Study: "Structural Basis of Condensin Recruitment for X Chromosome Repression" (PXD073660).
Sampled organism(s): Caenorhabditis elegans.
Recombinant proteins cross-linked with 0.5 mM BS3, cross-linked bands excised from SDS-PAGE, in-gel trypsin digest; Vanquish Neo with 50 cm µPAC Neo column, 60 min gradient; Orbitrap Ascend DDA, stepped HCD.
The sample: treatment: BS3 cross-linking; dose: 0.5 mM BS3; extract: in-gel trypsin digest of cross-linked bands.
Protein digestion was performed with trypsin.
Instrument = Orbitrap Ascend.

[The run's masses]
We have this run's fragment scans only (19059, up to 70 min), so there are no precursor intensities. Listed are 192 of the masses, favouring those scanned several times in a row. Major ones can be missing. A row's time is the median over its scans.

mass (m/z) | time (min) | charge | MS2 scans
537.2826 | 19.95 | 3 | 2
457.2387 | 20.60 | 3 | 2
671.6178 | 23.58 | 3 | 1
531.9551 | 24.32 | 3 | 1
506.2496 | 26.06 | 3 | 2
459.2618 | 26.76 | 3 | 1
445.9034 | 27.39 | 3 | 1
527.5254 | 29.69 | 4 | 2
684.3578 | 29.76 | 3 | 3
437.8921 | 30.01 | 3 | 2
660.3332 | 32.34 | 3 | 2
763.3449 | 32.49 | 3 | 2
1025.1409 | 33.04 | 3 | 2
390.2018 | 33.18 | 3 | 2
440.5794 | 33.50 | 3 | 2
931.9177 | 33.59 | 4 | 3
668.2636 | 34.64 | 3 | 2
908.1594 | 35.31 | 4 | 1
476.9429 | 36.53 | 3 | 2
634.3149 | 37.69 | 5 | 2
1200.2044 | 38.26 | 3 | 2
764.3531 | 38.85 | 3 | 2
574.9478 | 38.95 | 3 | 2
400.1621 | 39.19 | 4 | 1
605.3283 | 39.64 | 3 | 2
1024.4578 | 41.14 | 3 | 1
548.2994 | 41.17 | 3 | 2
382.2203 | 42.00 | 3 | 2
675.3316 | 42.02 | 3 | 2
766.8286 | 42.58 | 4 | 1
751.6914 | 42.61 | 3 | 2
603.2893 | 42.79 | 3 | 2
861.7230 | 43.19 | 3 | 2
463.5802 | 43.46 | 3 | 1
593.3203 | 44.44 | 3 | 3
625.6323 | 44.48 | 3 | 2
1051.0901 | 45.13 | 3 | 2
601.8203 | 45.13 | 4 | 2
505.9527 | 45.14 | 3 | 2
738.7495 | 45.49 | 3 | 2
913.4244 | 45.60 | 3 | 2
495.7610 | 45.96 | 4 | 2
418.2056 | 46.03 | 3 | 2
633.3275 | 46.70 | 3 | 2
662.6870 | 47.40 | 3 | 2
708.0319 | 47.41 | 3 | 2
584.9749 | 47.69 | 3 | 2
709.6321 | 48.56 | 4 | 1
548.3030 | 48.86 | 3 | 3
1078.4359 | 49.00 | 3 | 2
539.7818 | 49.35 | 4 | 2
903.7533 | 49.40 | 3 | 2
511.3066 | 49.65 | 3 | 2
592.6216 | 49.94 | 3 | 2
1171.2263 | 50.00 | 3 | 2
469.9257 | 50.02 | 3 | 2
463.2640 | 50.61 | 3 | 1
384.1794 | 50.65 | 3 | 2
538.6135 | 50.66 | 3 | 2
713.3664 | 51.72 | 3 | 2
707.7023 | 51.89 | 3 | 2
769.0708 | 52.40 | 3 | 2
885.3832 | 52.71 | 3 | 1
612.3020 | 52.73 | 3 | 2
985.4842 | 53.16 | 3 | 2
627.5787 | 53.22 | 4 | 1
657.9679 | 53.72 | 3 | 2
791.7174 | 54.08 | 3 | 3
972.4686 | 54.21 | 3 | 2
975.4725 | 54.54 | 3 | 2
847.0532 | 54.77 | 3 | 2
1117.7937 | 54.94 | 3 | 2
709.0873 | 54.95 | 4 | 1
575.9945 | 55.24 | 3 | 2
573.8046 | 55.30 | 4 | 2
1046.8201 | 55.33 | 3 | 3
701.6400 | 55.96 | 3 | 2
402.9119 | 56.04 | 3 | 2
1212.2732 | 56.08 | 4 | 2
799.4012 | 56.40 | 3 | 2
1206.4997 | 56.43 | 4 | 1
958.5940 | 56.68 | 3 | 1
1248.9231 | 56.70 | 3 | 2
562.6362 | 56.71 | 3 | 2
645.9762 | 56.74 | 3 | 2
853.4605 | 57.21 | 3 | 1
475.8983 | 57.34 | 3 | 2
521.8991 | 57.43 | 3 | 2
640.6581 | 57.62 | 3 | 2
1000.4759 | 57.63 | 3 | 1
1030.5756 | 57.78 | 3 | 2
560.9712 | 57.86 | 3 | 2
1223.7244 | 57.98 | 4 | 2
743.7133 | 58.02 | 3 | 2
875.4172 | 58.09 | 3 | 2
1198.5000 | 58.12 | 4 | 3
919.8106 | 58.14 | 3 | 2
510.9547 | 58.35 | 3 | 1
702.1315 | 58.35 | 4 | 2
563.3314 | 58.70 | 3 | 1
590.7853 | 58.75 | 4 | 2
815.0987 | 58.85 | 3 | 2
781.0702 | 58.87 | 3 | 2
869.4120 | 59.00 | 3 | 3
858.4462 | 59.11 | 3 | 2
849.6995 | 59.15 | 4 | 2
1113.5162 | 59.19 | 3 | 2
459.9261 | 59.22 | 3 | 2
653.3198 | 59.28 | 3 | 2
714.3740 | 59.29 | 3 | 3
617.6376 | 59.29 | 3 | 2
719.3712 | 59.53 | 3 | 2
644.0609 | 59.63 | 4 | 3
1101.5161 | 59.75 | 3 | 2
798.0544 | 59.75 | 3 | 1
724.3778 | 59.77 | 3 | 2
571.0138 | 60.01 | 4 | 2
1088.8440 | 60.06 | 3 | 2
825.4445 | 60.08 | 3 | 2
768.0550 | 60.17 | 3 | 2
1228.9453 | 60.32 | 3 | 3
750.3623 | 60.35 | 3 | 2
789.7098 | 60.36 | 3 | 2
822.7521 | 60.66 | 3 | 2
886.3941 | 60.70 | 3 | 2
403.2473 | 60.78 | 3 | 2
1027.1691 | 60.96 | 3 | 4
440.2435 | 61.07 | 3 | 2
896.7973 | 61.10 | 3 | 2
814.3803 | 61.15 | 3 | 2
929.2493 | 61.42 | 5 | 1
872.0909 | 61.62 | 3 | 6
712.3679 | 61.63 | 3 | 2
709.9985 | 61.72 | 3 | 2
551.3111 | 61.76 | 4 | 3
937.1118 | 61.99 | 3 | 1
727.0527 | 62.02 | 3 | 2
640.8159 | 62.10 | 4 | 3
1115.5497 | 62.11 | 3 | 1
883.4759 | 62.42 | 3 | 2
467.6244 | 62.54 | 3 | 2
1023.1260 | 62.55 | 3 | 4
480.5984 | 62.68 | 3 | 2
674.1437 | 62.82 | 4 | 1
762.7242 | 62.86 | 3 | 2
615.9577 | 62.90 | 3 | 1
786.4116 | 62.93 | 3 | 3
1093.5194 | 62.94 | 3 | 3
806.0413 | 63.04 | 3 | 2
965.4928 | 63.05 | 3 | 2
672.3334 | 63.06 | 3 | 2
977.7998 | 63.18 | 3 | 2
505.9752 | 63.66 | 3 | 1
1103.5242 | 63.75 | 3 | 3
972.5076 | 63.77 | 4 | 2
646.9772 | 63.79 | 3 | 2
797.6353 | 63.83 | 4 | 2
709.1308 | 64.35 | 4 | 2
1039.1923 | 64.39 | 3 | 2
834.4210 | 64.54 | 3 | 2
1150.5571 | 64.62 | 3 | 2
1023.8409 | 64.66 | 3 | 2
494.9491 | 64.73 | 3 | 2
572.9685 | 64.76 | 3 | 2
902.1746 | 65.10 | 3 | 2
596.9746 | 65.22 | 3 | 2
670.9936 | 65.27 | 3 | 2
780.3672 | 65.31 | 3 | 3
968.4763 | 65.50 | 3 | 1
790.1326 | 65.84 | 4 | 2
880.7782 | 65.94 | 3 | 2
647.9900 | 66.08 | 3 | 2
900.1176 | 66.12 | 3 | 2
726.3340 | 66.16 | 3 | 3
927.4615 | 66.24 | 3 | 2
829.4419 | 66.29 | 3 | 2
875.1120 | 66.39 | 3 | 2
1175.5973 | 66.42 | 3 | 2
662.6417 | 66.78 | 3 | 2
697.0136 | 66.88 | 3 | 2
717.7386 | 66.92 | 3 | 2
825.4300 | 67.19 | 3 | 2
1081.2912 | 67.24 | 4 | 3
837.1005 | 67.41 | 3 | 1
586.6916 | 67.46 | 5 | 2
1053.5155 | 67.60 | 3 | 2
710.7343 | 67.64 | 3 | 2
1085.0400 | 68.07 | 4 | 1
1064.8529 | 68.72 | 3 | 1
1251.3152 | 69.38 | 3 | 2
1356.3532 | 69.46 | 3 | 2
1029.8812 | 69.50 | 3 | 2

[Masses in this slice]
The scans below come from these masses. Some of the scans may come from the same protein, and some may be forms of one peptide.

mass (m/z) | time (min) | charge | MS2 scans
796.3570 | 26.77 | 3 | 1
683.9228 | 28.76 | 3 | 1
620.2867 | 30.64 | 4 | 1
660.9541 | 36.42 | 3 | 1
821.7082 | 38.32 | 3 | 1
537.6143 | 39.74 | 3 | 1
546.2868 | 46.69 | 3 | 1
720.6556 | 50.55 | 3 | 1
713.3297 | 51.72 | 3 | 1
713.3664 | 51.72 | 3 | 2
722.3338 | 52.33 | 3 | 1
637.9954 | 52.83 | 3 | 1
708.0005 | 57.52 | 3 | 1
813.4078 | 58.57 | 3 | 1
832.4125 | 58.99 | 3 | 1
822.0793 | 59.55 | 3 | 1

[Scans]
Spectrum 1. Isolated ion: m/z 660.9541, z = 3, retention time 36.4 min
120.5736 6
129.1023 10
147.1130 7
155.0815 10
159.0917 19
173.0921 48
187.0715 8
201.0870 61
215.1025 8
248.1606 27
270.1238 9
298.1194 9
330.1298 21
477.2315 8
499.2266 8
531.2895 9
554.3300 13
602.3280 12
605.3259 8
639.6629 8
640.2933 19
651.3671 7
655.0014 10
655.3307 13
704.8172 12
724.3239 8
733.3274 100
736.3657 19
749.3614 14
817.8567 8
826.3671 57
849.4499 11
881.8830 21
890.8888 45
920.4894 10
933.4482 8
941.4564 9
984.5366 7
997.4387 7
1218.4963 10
Putative peptide: AEEWGEDDEAIMKNDTK
Match confidence: very high
Could also be: nothing close
From: Condensin complex subunit dpy-26 (dpy-26, G5EGE9)
Fragment assignments:
120.5736 6 ?
129.1023 10 y1-H2O
147.1130 7 y1
155.0815 10 ?
159.0917 19 W immonium
173.0921 48 a2
187.0715 8 internal-GE
201.0870 61 b2
215.1025 8 ?
248.1606 27 y2
270.1238 9 ?
298.1194 9 ?
330.1298 21 b3
477.2315 8 y4
499.2266 8 ?
531.2895 9 ?
554.3300 13 ?
602.3280 12 ?
605.3259 8 y5
639.6629 8 ?
640.2933 19 y11 2+
651.3671 7 ?
655.0014 10 ?
655.3307 13 ?
704.8172 12 y12 2+
724.3239 8 y13-H2O 2+
733.3274 100 y13 2+
736.3657 19 y6
749.3614 14 ?
817.8567 8 y14-NH3 2+
826.3671 57 y14 2+
849.4499 11 y7
881.8830 21 y15-H2O 2+
890.8888 45 y15 2+
920.4894 10 y8
933.4482 8 ?
941.4564 9 ?
984.5366 7 ?
997.4387 7 ?
1218.4963 10 ?
Likely interfering peptide: VDELKGTLQTM(+15.99)M(+15.99)AENIR [z=3] - 215.1025 = b2, 531.2895 = y4, 602.3280 = y5, 749.3614 = y6, 984.5366 = b9, 997.4387 = y8

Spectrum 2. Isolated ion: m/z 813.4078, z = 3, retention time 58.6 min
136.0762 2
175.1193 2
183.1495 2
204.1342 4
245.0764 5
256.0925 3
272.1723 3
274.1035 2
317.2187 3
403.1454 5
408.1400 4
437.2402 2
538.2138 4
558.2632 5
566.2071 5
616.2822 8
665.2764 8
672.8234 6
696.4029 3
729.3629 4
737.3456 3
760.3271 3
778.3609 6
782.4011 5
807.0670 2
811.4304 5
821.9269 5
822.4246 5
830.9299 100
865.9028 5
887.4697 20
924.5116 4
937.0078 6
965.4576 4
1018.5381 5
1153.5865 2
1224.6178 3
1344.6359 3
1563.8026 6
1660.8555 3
Putative peptide: ASDEYVLPPLEANDLDEHLIGK
Match confidence: very high
Could also be: nothing close
From: Condensin complex subunit dpy-26 (dpy-26, G5EGE9)
Fragment assignments:
136.0762 2 Y immonium
175.1193 2 ?
183.1495 2 ?
204.1342 4 y2
245.0764 5 internal-DE
256.0925 3 b3-H2O
272.1723 3 ?
274.1035 2 b3
317.2187 3 y3
403.1454 5 b4
408.1400 4 internal-DEY
437.2402 2 internal-PPLE
538.2138 4 a5
558.2632 5 ?
566.2071 5 b5
616.2822 8 ?
665.2764 8 b6
672.8234 6 ?
696.4029 3 y6
729.3629 4 ?
737.3456 3 ?
760.3271 3 ?
778.3609 6 b7
782.4011 5 y14 2+
807.0670 2 ?
811.4304 5 y7
821.9269 5 y15-H2O 2+
822.4246 5 y15-NH3 2+
830.9299 100 y15 2+
865.9028 5 ?
887.4697 20 y16 2+
924.5116 4 y8
937.0078 6 y17 2+
965.4576 4 ?
1018.5381 5 y18 2+
1153.5865 2 y10
1224.6178 3 y11
1344.6359 3 ?
1563.8026 6 y14
1660.8555 3 y15

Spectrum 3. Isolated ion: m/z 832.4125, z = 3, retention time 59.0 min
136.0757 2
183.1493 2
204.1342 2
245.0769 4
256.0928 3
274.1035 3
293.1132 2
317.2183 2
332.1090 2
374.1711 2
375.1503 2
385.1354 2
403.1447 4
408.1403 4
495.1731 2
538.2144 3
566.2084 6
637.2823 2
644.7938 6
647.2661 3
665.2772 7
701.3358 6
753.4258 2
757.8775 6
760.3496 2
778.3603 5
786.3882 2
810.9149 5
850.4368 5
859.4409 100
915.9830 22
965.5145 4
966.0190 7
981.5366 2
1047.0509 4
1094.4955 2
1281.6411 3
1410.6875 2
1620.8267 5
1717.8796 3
Relative to scan 2, this peptide measures about 57.01 Da heavier. Recurring here: scan 2's b3, b4, b5, b6, b7, y2 and y3. Shifted by that mass, divided by the ion's charge: scan 2's y6 to 753.4258, y8 to 981.5366, y11 to 1281.6411, y14 to 1620.8267, y14 2+ to 810.9149.
Putative peptide: ASDEYVLPPLEANDLDEH(+57.02)LIGK
Match confidence: low
Could also be: ASDEYVLPPLEANDLDE(+57.02)HLIGK, very low
The peaks do not settle the modification site.
From: Condensin complex subunit dpy-26 (dpy-26, G5EGE9), if the peptide is right
Fragment assignments for the first candidate:
136.0757 2 Y immonium
183.1493 2 ?
204.1342 2 y2
245.0769 4 internal-DE
256.0928 3 b3-H2O
274.1035 3 b3
293.1132 2 internal-EY
317.2183 2 y3
332.1090 2 internal-SDE
374.1711 2 ?
375.1503 2 a4
385.1354 2 b4-H2O
403.1447 4 b4
408.1403 4 internal-DEY
495.1731 2 internal-SDEY
538.2144 3 a5
566.2084 6 b5
637.2823 2 a6
644.7938 6 ?
647.2661 3 b6-H2O
665.2772 7 b6
701.3358 6 ?
753.4258 2 y6
757.8775 6 ?
760.3496 2 b7-H2O
778.3603 5 b7
786.3882 2 ?
810.9149 5 y14 2+
850.4368 5 y7-H2O
859.4409 100 y15 2+
915.9830 22 y16 2+
965.5145 4 y17 2+
966.0190 7 y17 2+ isotope
981.5366 2 y8
1047.0509 4 y18 2+
1094.4955 2 ?
1281.6411 3 y11
1410.6875 2 y12
1620.8267 5 y14
1717.8796 3 y15

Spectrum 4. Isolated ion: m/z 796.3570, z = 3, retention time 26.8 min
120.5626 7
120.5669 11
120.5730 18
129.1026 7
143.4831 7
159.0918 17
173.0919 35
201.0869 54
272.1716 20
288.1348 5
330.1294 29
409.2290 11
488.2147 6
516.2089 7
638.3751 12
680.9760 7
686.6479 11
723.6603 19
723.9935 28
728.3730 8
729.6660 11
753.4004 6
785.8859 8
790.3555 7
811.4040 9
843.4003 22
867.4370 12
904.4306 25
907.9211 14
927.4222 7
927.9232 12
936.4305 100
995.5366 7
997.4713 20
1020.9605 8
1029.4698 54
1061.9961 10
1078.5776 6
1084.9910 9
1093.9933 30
Relative to scan 1, the neutral mass is about 406.21 Da heavier. Recurring here: that scan's b2 and b3. Shifted by that mass, divided by the ion's charge: scan 1's y11 2+ to 843.4003 (y14 2+ here), y12 2+ to 907.9211 (y15 2+ here), y13 2+ to 936.4305 (y16 2+ here), y14 2+ to 1029.4698 (y17 2+ here), y15 2+ to 1093.9933 (y18 2+ here).
Putative peptide: AEEWGEDDEAIM(+15.99)KNDTKHPR
Match confidence: very high
Could also be: nothing close
From: Condensin complex subunit dpy-26 (dpy-26, G5EGE9)
Fragment assignments:
120.5626 7 ?
120.5669 11 ?
120.5730 18 ?
129.1026 7 ?
143.4831 7 ?
159.0918 17 W immonium
173.0919 35 a2
201.0869 54 b2
272.1716 20 y2
288.1348 5 ?
330.1294 29 b3
409.2290 11 y3
488.2147 6 a4
516.2089 7 b4
638.3751 12 y5
680.9760 7 ?
686.6479 11 y17 3+
723.6603 19 ?
723.9935 28 ?
728.3730 8 y12 2+
729.6660 11 y18 3+
753.4004 6 y6
785.8859 8 y13 2+
790.3555 7 parent-H2O 3+
811.4040 9 y14-CH4SO 2+
843.4003 22 y14 2+
867.4370 12 y7
904.4306 25 y16-CH4SO 2+
907.9211 14 y15 2+
927.4222 7 y16-H2O 2+
927.9232 12 y16-NH3 2+
936.4305 100 y16 2+
995.5366 7 y8
997.4713 20 y17-CH4SO 2+
1020.9605 8 y17-NH3 2+
1029.4698 54 y17 2+
1061.9961 10 y18-CH4SO 2+
1078.5776 6 y9-CH4SO
1084.9910 9 y18-H2O 2+
1093.9933 30 y18 2+

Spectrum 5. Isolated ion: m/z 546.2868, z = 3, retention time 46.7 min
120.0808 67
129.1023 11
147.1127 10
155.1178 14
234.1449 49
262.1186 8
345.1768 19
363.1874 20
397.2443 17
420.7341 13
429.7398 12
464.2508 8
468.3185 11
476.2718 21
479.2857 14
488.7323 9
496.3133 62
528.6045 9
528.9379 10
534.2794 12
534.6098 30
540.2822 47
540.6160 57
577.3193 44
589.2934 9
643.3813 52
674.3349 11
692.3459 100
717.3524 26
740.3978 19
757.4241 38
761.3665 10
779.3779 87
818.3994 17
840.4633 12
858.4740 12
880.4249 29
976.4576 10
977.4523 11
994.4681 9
Putative peptide: (+26.02)-KLEVFNTSDTLESK
Match confidence: high
Could also be: nothing close
From: Condensin complex subunit dpy-26 (dpy-26, G5EGE9)
Fragment assignments:
120.0808 67 F immonium
129.1023 11 y1-H2O
147.1127 10 y1
155.1178 14 b1
234.1449 49 y2
262.1186 8 internal-FN
345.1768 19 y3-H2O
363.1874 20 y3
397.2443 17 b3
420.7341 13 b7-H2O 2+
429.7398 12 b7 2+
464.2508 8 b8-H2O 2+
468.3185 11 a4
476.2718 21 y4
479.2857 14 b4-NH3
488.7323 9 y9-H2O 2+
496.3133 62 b4
528.6045 9 ?
528.9379 10 ?
534.2794 12 ?
534.6098 30 ?
540.2822 47 parent-H2O 3+
540.6160 57 parent-H2O 3+ isotope
577.3193 44 y5
589.2934 9 ?
643.3813 52 b5
674.3349 11 y6-H2O
692.3459 100 y6
717.3524 26 ?
740.3978 19 b6-NH3
757.4241 38 b6
761.3665 10 y7-H2O
779.3779 87 y7
818.3994 17 ?
840.4633 12 b7-H2O
858.4740 12 b7
880.4249 29 y8
976.4576 10 y9-H2O
977.4523 11 y9-H2O isotope
994.4681 9 y9

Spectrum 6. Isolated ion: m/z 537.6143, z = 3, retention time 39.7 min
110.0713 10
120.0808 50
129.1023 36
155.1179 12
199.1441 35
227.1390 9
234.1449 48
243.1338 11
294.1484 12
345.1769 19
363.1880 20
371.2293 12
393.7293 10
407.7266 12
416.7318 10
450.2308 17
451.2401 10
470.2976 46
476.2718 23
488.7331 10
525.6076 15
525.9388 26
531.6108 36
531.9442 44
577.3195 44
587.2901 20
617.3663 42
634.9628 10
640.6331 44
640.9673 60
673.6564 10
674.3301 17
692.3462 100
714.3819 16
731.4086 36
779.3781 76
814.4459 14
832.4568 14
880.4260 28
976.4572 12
Relative to scan 5, the neutral mass is about 26.02 Da lighter. Recurring here: scan 5's y2, y3, y4, y5, y6, y7 and y8. Moved by the same mass: scan 5's b3 to 371.2293, b4 to 470.2976, b5 to 617.3663, b6 to 731.4086, b7 to 832.4568.
Putative peptide: KLEVFNTSDTLESK
Match confidence: very high
Could also be: nothing close
From: Condensin complex subunit dpy-26 (dpy-26, G5EGE9)
Fragment assignments:
110.0713 10 ?
120.0808 50 F immonium
129.1023 36 y1-H2O
155.1179 12 ?
199.1441 35 ?
227.1390 9 b4-NH3 2+
234.1449 48 y2
243.1338 11 internal-LE
294.1484 12 ?
345.1769 19 y3-H2O
363.1880 20 y3
371.2293 12 b3
393.7293 10 ?
407.7266 12 b7-H2O 2+
416.7318 10 b7 2+
450.2308 17 ?
451.2401 10 b8-H2O 2+
470.2976 46 b4
476.2718 23 y4
488.7331 10 y9-H2O 2+
525.6076 15 ?
525.9388 26 ?
531.6108 36 parent-H2O 3+
531.9442 44 parent-NH3 3+
577.3195 44 y5
587.2901 20 ?
617.3663 42 b5
634.9628 10 ?
640.6331 44 ?
640.9673 60 ?
673.6564 10 ?
674.3301 17 y6-H2O
692.3462 100 y6
714.3819 16 b6-NH3
731.4086 36 b6
779.3781 76 y7
814.4459 14 b7-H2O
832.4568 14 b7
880.4260 28 y8
976.4572 12 y9-H2O

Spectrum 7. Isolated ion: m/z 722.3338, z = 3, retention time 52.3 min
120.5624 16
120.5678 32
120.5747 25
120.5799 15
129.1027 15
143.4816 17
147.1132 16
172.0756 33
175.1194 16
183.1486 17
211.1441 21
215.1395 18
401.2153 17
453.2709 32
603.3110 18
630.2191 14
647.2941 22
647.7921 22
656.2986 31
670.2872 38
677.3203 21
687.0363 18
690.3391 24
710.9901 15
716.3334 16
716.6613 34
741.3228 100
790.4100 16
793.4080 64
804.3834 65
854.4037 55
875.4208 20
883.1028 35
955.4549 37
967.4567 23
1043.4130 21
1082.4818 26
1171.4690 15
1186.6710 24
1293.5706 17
Putative peptide: no peptide assigned

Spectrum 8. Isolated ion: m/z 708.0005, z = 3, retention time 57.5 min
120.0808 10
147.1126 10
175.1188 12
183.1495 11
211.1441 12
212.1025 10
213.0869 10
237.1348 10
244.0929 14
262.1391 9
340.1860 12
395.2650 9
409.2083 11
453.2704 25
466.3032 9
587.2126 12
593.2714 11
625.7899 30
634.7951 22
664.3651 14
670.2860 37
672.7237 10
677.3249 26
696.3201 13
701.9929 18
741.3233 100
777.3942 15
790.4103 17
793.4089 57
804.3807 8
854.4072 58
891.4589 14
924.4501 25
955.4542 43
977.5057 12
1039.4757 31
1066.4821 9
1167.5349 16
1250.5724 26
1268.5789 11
Putative peptide: LPIEPNEMDQTLANM(+15.99)FDK
Match confidence: high
Could also be: nothing close
From: Condensin complex subunit dpy-26 (dpy-26, G5EGE9)
Fragment assignments:
120.0808 10 F immonium
147.1126 10 y1
175.1188 12 ?
183.1495 11 a2
211.1441 12 b2
212.1025 10 internal-PN
213.0869 10 ?
237.1348 10 ?
244.0929 14 internal-NE
262.1391 9 y2
340.1860 12 internal-PIE
395.2650 9 ?
409.2083 11 y3
453.2704 25 b4
466.3032 9 ?
587.2126 12 internal-PNEMD
593.2714 11 ?
625.7899 30 ?
634.7951 22 ?
664.3651 14 b6
670.2860 37 y5
672.7237 10 ?
677.3249 26 y6-CH4SO
696.3201 13 ?
701.9929 18 parent-H2O 3+
741.3233 100 y6
777.3942 15 ?
790.4103 17 y7-CH4SO
793.4089 57 b7
804.3807 8 ?
854.4072 58 y7
891.4589 14 y8-CH4SO
924.4501 25 b8
955.4542 43 y8
977.5057 12 ?
1039.4757 31 b9
1066.4821 9 y9-NH3
1167.5349 16 b10
1250.5724 26 b11-H2O
1268.5789 11 b11

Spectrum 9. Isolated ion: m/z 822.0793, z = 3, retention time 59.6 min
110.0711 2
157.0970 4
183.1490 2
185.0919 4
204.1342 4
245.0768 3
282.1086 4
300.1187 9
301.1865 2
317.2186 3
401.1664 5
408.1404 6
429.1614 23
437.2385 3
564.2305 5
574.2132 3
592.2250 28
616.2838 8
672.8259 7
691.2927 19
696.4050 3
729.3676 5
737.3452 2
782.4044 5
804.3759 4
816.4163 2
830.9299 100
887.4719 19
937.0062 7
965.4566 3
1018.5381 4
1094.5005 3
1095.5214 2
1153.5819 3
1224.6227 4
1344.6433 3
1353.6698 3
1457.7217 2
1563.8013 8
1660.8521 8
Compared with scan 2, this peptide measures about 26.01 Da heavier. The peaks in common include that scan's y11, y14, y14 2+, y15, y15 2+, y16 2+, y17 2+ and y18 2+. Shifted by that mass: that scan's b3 to 300.1187, b4 to 429.1614, b5 to 592.2250, b6 to 691.2927, b7 to 804.3759.
Putative peptide: (+26.02)-ASDEYVLPPLEANDLDEHLIGK
Match confidence: high
Could also be: nothing close
From: Condensin complex subunit dpy-26 (dpy-26, G5EGE9)
Fragment assignments:
110.0711 2 H immonium
157.0970 4 a2
183.1490 2 ?
185.0919 4 b2
204.1342 4 y2
245.0768 3 internal-DE
282.1086 4 b3-H2O
300.1187 9 b3
301.1865 2 ?
317.2186 3 y3
401.1664 5 a4
408.1404 6 internal-DEY
429.1614 23 b4
437.2385 3 internal-PPLE
564.2305 5 a5
574.2132 3 b5-H2O
592.2250 28 b5
616.2838 8 ?
672.8259 7 ?
691.2927 19 b6
696.4050 3 y6
729.3676 5 ?
737.3452 2 ?
782.4044 5 y14 2+
804.3759 4 b7
816.4163 2 ?
830.9299 100 y15 2+
887.4719 19 y16 2+
937.0062 7 y17 2+
965.4566 3 ?
1018.5381 4 y18 2+
1094.5005 3 ?
1095.5214 2 ?
1153.5819 3 y10
1224.6227 4 y11
1344.6433 3 ?
1353.6698 3 y12
1457.7217 2 ?
1563.8013 8 y14
1660.8521 8 y15

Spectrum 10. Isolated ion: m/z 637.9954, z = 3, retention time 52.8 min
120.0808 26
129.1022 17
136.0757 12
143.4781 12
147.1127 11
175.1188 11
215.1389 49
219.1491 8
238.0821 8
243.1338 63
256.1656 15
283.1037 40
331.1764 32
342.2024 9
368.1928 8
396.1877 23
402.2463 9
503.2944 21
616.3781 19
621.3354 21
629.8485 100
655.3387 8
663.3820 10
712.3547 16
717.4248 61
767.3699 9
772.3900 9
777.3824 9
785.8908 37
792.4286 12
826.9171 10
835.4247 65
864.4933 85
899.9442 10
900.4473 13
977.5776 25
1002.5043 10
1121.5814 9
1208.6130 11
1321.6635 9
Putative peptide: LEVFNTSDTLESKVW(+15.99)K
Match confidence: moderate
Could also be: nothing close
From: Condensin complex subunit dpy-26 (dpy-26, G5EGE9), if the peptide is right
Fragment assignments:
120.0808 26 F immonium
129.1022 17 y1-H2O
136.0757 12 ?
143.4781 12 ?
147.1127 11 y1
175.1188 11 ?
215.1389 49 a2
219.1491 8 ?
238.0821 8 ?
243.1338 63 b2
256.1656 15 ?
283.1037 40 ?
331.1764 32 y2-H2O
342.2024 9 b3
368.1928 8 ?
396.1877 23 ?
402.2463 9 ?
503.2944 21 ?
616.3781 19 ?
621.3354 21 ?
629.8485 100 ?
655.3387 8 y11 2+
663.3820 10 y5
712.3547 16 y12 2+
717.4248 61 ?
767.3699 9 ?
772.3900 9 ?
777.3824 9 y13-NH3 2+
785.8908 37 y13 2+
792.4286 12 y6
826.9171 10 y14-NH3 2+
835.4247 65 y14 2+
864.4933 85 ?
899.9442 10 y15 2+
900.4473 13 y15 2+ isotope
977.5776 25 ?
1002.5043 10 ?
1121.5814 9 y9
1208.6130 11 y10
1321.6635 9 ?

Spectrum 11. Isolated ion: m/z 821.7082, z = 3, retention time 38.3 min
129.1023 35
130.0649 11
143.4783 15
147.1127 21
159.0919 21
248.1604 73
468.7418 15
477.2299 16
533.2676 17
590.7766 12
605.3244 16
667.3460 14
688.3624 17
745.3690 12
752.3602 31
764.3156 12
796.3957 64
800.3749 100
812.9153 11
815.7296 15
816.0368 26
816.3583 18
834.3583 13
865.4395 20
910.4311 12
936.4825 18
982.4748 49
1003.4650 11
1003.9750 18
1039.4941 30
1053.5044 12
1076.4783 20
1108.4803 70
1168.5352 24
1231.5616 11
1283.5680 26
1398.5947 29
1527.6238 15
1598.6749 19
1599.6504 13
Compared with scan 1, the neutral mass is about 482.26 Da heavier. The peaks in common include that scan's y1, y2, y4 and y5.
Putative peptide: (+26.02)-NGIRAEEWGEDDEAIM(+15.99)KNDTK
Match confidence: low
Could also be: nothing close
From: Condensin complex subunit dpy-26 (dpy-26, G5EGE9), if the peptide is right
Fragment assignments:
129.1023 35 y1-H2O
130.0649 11 ?
143.4783 15 ?
147.1127 21 y1
159.0919 21 W immonium
248.1604 73 y2
468.7418 15 y8 2+
477.2299 16 y4
533.2676 17 y9 2+
590.7766 12 y10 2+
605.3244 16 y5
667.3460 14 b6
688.3624 17 y6-CH4SO
745.3690 12 ?
752.3602 31 y6
764.3156 12 b13 2+
796.3957 64 b7
800.3749 100 parent-CH4SO 3+
812.9153 11 ?
815.7296 15 ?
816.0368 26 parent-NH3 3+
816.3583 18 ?
834.3583 13 y14 2+
865.4395 20 y7
910.4311 12 ?
936.4825 18 y8
982.4748 49 b8
1003.4650 11 ?
1003.9750 18 ?
1039.4941 30 b9
1053.5044 12 ?
1076.4783 20 ?
1108.4803 70 b19 2+
1168.5352 24 b10
1231.5616 11 ?
1283.5680 26 b11
1398.5947 29 b12
1527.6238 15 b13
1598.6749 19 b14
1599.6504 13 ?

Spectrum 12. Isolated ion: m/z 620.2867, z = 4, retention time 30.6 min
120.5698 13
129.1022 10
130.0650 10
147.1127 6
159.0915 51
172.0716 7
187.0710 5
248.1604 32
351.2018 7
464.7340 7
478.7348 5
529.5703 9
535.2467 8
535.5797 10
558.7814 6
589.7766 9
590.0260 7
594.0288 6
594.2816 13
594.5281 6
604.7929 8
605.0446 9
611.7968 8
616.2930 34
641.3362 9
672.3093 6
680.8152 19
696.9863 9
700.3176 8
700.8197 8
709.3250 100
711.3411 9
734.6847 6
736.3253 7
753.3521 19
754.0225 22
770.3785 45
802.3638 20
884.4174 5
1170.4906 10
Putative peptide: unidentified

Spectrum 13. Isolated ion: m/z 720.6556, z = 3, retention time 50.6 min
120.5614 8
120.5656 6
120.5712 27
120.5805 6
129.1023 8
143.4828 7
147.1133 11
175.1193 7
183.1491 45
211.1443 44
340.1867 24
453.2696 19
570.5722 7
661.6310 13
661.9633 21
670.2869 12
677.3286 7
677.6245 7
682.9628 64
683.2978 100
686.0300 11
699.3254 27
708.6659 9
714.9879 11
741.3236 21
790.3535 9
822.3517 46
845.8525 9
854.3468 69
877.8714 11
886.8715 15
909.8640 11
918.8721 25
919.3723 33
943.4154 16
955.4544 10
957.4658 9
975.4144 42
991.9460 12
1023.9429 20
Putative peptide: LPIEPNEMDQTLANM(+15.99)FDK with a potassium ion in place of a proton (+37.956 Da) (unlocalised)
Match confidence: low
Could also be: nothing close
From: Condensin complex subunit dpy-26 (dpy-26, G5EGE9), if the peptide is right
Fragment assignments:
120.5614 8 ?
120.5656 6 ?
120.5712 27 ?
120.5805 6 ?
129.1023 8 y1-H2O
143.4828 7 ?
147.1133 11 y1
175.1193 7 ?
183.1491 45 a2
211.1443 44 b2
340.1867 24 internal-PIE
453.2696 19 b4
570.5722 7 ?
661.6310 13 ?
661.9633 21 ?
670.2869 12 y5
677.3286 7 y6-CH4SO
677.6245 7 ?
682.9628 64 y17 3+
683.2978 100 y17 3+ isotope
686.0300 11 ?
699.3254 27 ?
708.6659 9 ?
714.9879 11 parent-NH3 3+
741.3236 21 y6
790.3535 9 ?
822.3517 46 ?
845.8525 9 ?
854.3468 69 y14 2+
877.8714 11 ?
886.8715 15 y15-CH4SO 2+
909.8640 11 y15-H2O 2+
918.8721 25 y15 2+
919.3723 33 y15 2+ isotope
943.4154 16 ?
955.4544 10 y8
957.4658 9 ?
975.4144 42 y16 2+
991.9460 12 ?
1023.9429 20 y17 2+

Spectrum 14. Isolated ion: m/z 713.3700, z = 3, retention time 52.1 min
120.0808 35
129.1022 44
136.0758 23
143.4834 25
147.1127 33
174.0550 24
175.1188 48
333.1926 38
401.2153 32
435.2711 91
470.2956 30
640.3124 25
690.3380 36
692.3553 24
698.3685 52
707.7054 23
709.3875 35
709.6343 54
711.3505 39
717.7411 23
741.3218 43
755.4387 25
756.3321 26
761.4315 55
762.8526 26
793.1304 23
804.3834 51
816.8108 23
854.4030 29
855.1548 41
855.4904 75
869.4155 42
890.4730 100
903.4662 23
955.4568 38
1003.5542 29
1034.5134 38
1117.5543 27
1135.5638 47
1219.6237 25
Compared with scan 6, the neutral mass is about 527.27 Da heavier. The peaks in common include that scan's b4. Moved by the same mass: that scan's y3 to 890.4730 (y6 here), y4 to 1003.5542 (y7 here), y6 to 1219.6237 (y9 here).
Putative peptide: KLEVFNTSDTLESK(+114.03)VWK
Match confidence: high
Could also be: nothing close
From: Condensin complex subunit dpy-26 (dpy-26, G5EGE9)
Fragment assignments:
120.0808 35 F immonium
129.1022 44 y1-H2O
136.0758 23 ?
143.4834 25 ?
147.1127 33 y1
174.0550 24 ?
175.1188 48 ?
333.1926 38 y2
401.2153 32 ?
435.2711 91 ?
470.2956 30 b4
640.3124 25 ?
690.3380 36 ?
692.3553 24 ?
698.3685 52 ?
707.7054 23 parent-NH3 3+
709.3875 35 ?
709.6343 54 ?
711.3505 39 ?
717.7411 23 ?
741.3218 43 ?
755.4387 25 ?
756.3321 26 ?
761.4315 55 y5
762.8526 26 ?
793.1304 23 ?
804.3834 51 ?
816.8108 23 ?
854.4030 29 ?
855.1548 41 ?
855.4904 75 ?
869.4155 42 ?
890.4730 100 y6
903.4662 23 b15 2+
955.4568 38 ?
1003.5542 29 y7
1034.5134 38 b9
1117.5543 27 b10-H2O
1135.5638 47 b10
1219.6237 25 y9

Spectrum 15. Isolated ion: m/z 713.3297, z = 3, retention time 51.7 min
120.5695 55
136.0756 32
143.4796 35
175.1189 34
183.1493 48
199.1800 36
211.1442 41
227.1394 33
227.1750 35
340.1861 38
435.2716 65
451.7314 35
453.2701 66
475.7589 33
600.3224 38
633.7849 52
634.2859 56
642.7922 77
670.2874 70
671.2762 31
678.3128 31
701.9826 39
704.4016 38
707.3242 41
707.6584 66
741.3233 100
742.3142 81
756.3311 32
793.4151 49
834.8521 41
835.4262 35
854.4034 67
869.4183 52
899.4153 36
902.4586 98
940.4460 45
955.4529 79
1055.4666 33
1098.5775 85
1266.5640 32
Against scan 8, this peptide measures about 15.99 Da heavier. Shared peaks include that scan's b2, b4, b7, y5, y6, y7 and y8. Shifted by that mass: scan 8's b8 to 940.4460, b9 to 1055.4666.
Putative peptide: LPIEPNEM(+15.99)DQTLANM(+15.99)FDK
Match confidence: very high
Could also be: nothing close
From: Condensin complex subunit dpy-26 (dpy-26, G5EGE9)
Fragment assignments:
120.5695 55 ?
136.0756 32 ?
143.4796 35 ?
175.1189 34 ?
183.1493 48 a2
199.1800 36 ?
211.1442 41 b2
227.1394 33 ?
227.1750 35 ?
340.1861 38 internal-PIE
435.2716 65 ?
451.7314 35 ?
453.2701 66 b4
475.7589 33 ?
600.3224 38 ?
633.7849 52 ?
634.2859 56 ?
642.7922 77 ?
670.2874 70 y5
671.2762 31 ?
678.3128 31 ?
701.9826 39 ?
704.4016 38 ?
707.3242 41 parent-H2O 3+
707.6584 66 parent-NH3 3+
741.3233 100 y6
742.3142 81 ?
756.3311 32 ?
793.4151 49 b7
834.8521 41 y14-NH3 2+
835.4262 35 ?
854.4034 67 y7
869.4183 52 ?
899.4153 36 ?
902.4586 98 ?
940.4460 45 b8
955.4529 79 y8
1055.4666 33 b9
1098.5775 85 ?
1266.5640 32 b11-H2O

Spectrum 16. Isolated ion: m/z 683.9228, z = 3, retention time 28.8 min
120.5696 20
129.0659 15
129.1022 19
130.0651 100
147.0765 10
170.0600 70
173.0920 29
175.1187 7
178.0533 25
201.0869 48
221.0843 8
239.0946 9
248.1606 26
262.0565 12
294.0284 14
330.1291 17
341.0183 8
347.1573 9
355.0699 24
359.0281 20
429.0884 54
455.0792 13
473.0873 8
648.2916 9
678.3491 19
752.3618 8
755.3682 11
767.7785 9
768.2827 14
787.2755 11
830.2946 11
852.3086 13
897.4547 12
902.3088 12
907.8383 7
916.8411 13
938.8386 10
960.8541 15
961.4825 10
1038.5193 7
Putative peptide: AEEWGEDDEAIM(+15.99)KNDTK, carrying an iron(III) ion in place of three protons (+52.911 Da) at an undetermined site
Match confidence: low
Could also be: nothing close
From: Condensin complex subunit dpy-26 (dpy-26, G5EGE9), if the peptide is right
Fragment assignments:
120.5696 20 ?
129.0659 15 ?
129.1022 19 y1-H2O
130.0651 100 ?
147.0765 10 ?
170.0600 70 ?
173.0920 29 a2
175.1187 7 ?
178.0533 25 ?
201.0869 48 b2
221.0843 8 ?
239.0946 9 ?
248.1606 26 y2
262.0565 12 ?
294.0284 14 ?
330.1291 17 b3
341.0183 8 ?
347.1573 9 ?
355.0699 24 ?
359.0281 20 ?
429.0884 54 ?
455.0792 13 ?
473.0873 8 ?
648.2916 9 y11 2+
678.3491 19 ?
752.3618 8 y6
755.3682 11 ?
767.7785 9 y13 2+
768.2827 14 y13 2+ isotope
787.2755 11 b13 2+
830.2946 11 ?
852.3086 13 y14-NH3 2+
897.4547 12 ?
902.3088 12 ?
907.8383 7 ?
916.8411 13 ?
938.8386 10 ?
960.8541 15 ?
961.4825 10 ?
1038.5193 7 ?

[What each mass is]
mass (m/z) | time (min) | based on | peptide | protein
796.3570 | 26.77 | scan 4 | AEEWGEDDEAIM(+15.99)KNDTKHPR | dpy-26
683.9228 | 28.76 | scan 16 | AEEWGEDDEAIM(+15.99)KNDTK with an iron(III) ion in place of three protons (+52.911 Da); the site is not settled (only a guess) | dpy-26, if the peptide is right
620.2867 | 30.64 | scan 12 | unlabelled | -
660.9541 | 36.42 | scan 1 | AEEWGEDDEAIMKNDTK | dpy-26
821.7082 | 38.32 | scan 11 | (+26.02)-NGIRAEEWGEDDEAIM(+15.99)KNDTK (uncertain) | dpy-26, if the peptide is right
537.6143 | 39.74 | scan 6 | KLEVFNTSDTLESK | dpy-26
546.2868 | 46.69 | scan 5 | (+26.02)-KLEVFNTSDTLESK | dpy-26
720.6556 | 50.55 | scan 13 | LPIEPNEMDQTLANM(+15.99)FDK and a potassium ion in place of a proton (+37.956 Da), position not fixed by the fragments (only a guess) | dpy-26, if the peptide is right
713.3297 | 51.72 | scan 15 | LPIEPNEM(+15.99)DQTLANM(+15.99)FDK | dpy-26
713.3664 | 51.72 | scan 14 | KLEVFNTSDTLESK(+114.03)VWK | dpy-26
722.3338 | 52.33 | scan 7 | unlabelled | -
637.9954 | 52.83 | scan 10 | LEVFNTSDTLESKVW(+15.99)K (uncertain) | dpy-26, if the peptide is right
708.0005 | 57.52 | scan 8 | LPIEPNEMDQTLANM(+15.99)FDK | dpy-26
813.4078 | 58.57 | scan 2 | ASDEYVLPPLEANDLDEHLIGK | dpy-26
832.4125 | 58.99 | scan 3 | ASDEYVLPPLEANDLDEH(+57.02)LIGK (uncertain) | dpy-26, if the peptide is right
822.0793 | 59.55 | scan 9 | (+26.02)-ASDEYVLPPLEANDLDEHLIGK | dpy-26

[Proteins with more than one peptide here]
- Scans 1, 2, 4, 5, 6, 8, 9, 14 and 15: 6 peptides of Condensin complex subunit dpy-26 (dpy-26, G5EGE9). These scans cover residues 444-500 and 505-524 of its 1263 residues. Scans 3, 10, 11, 13 and 16 may belong here too.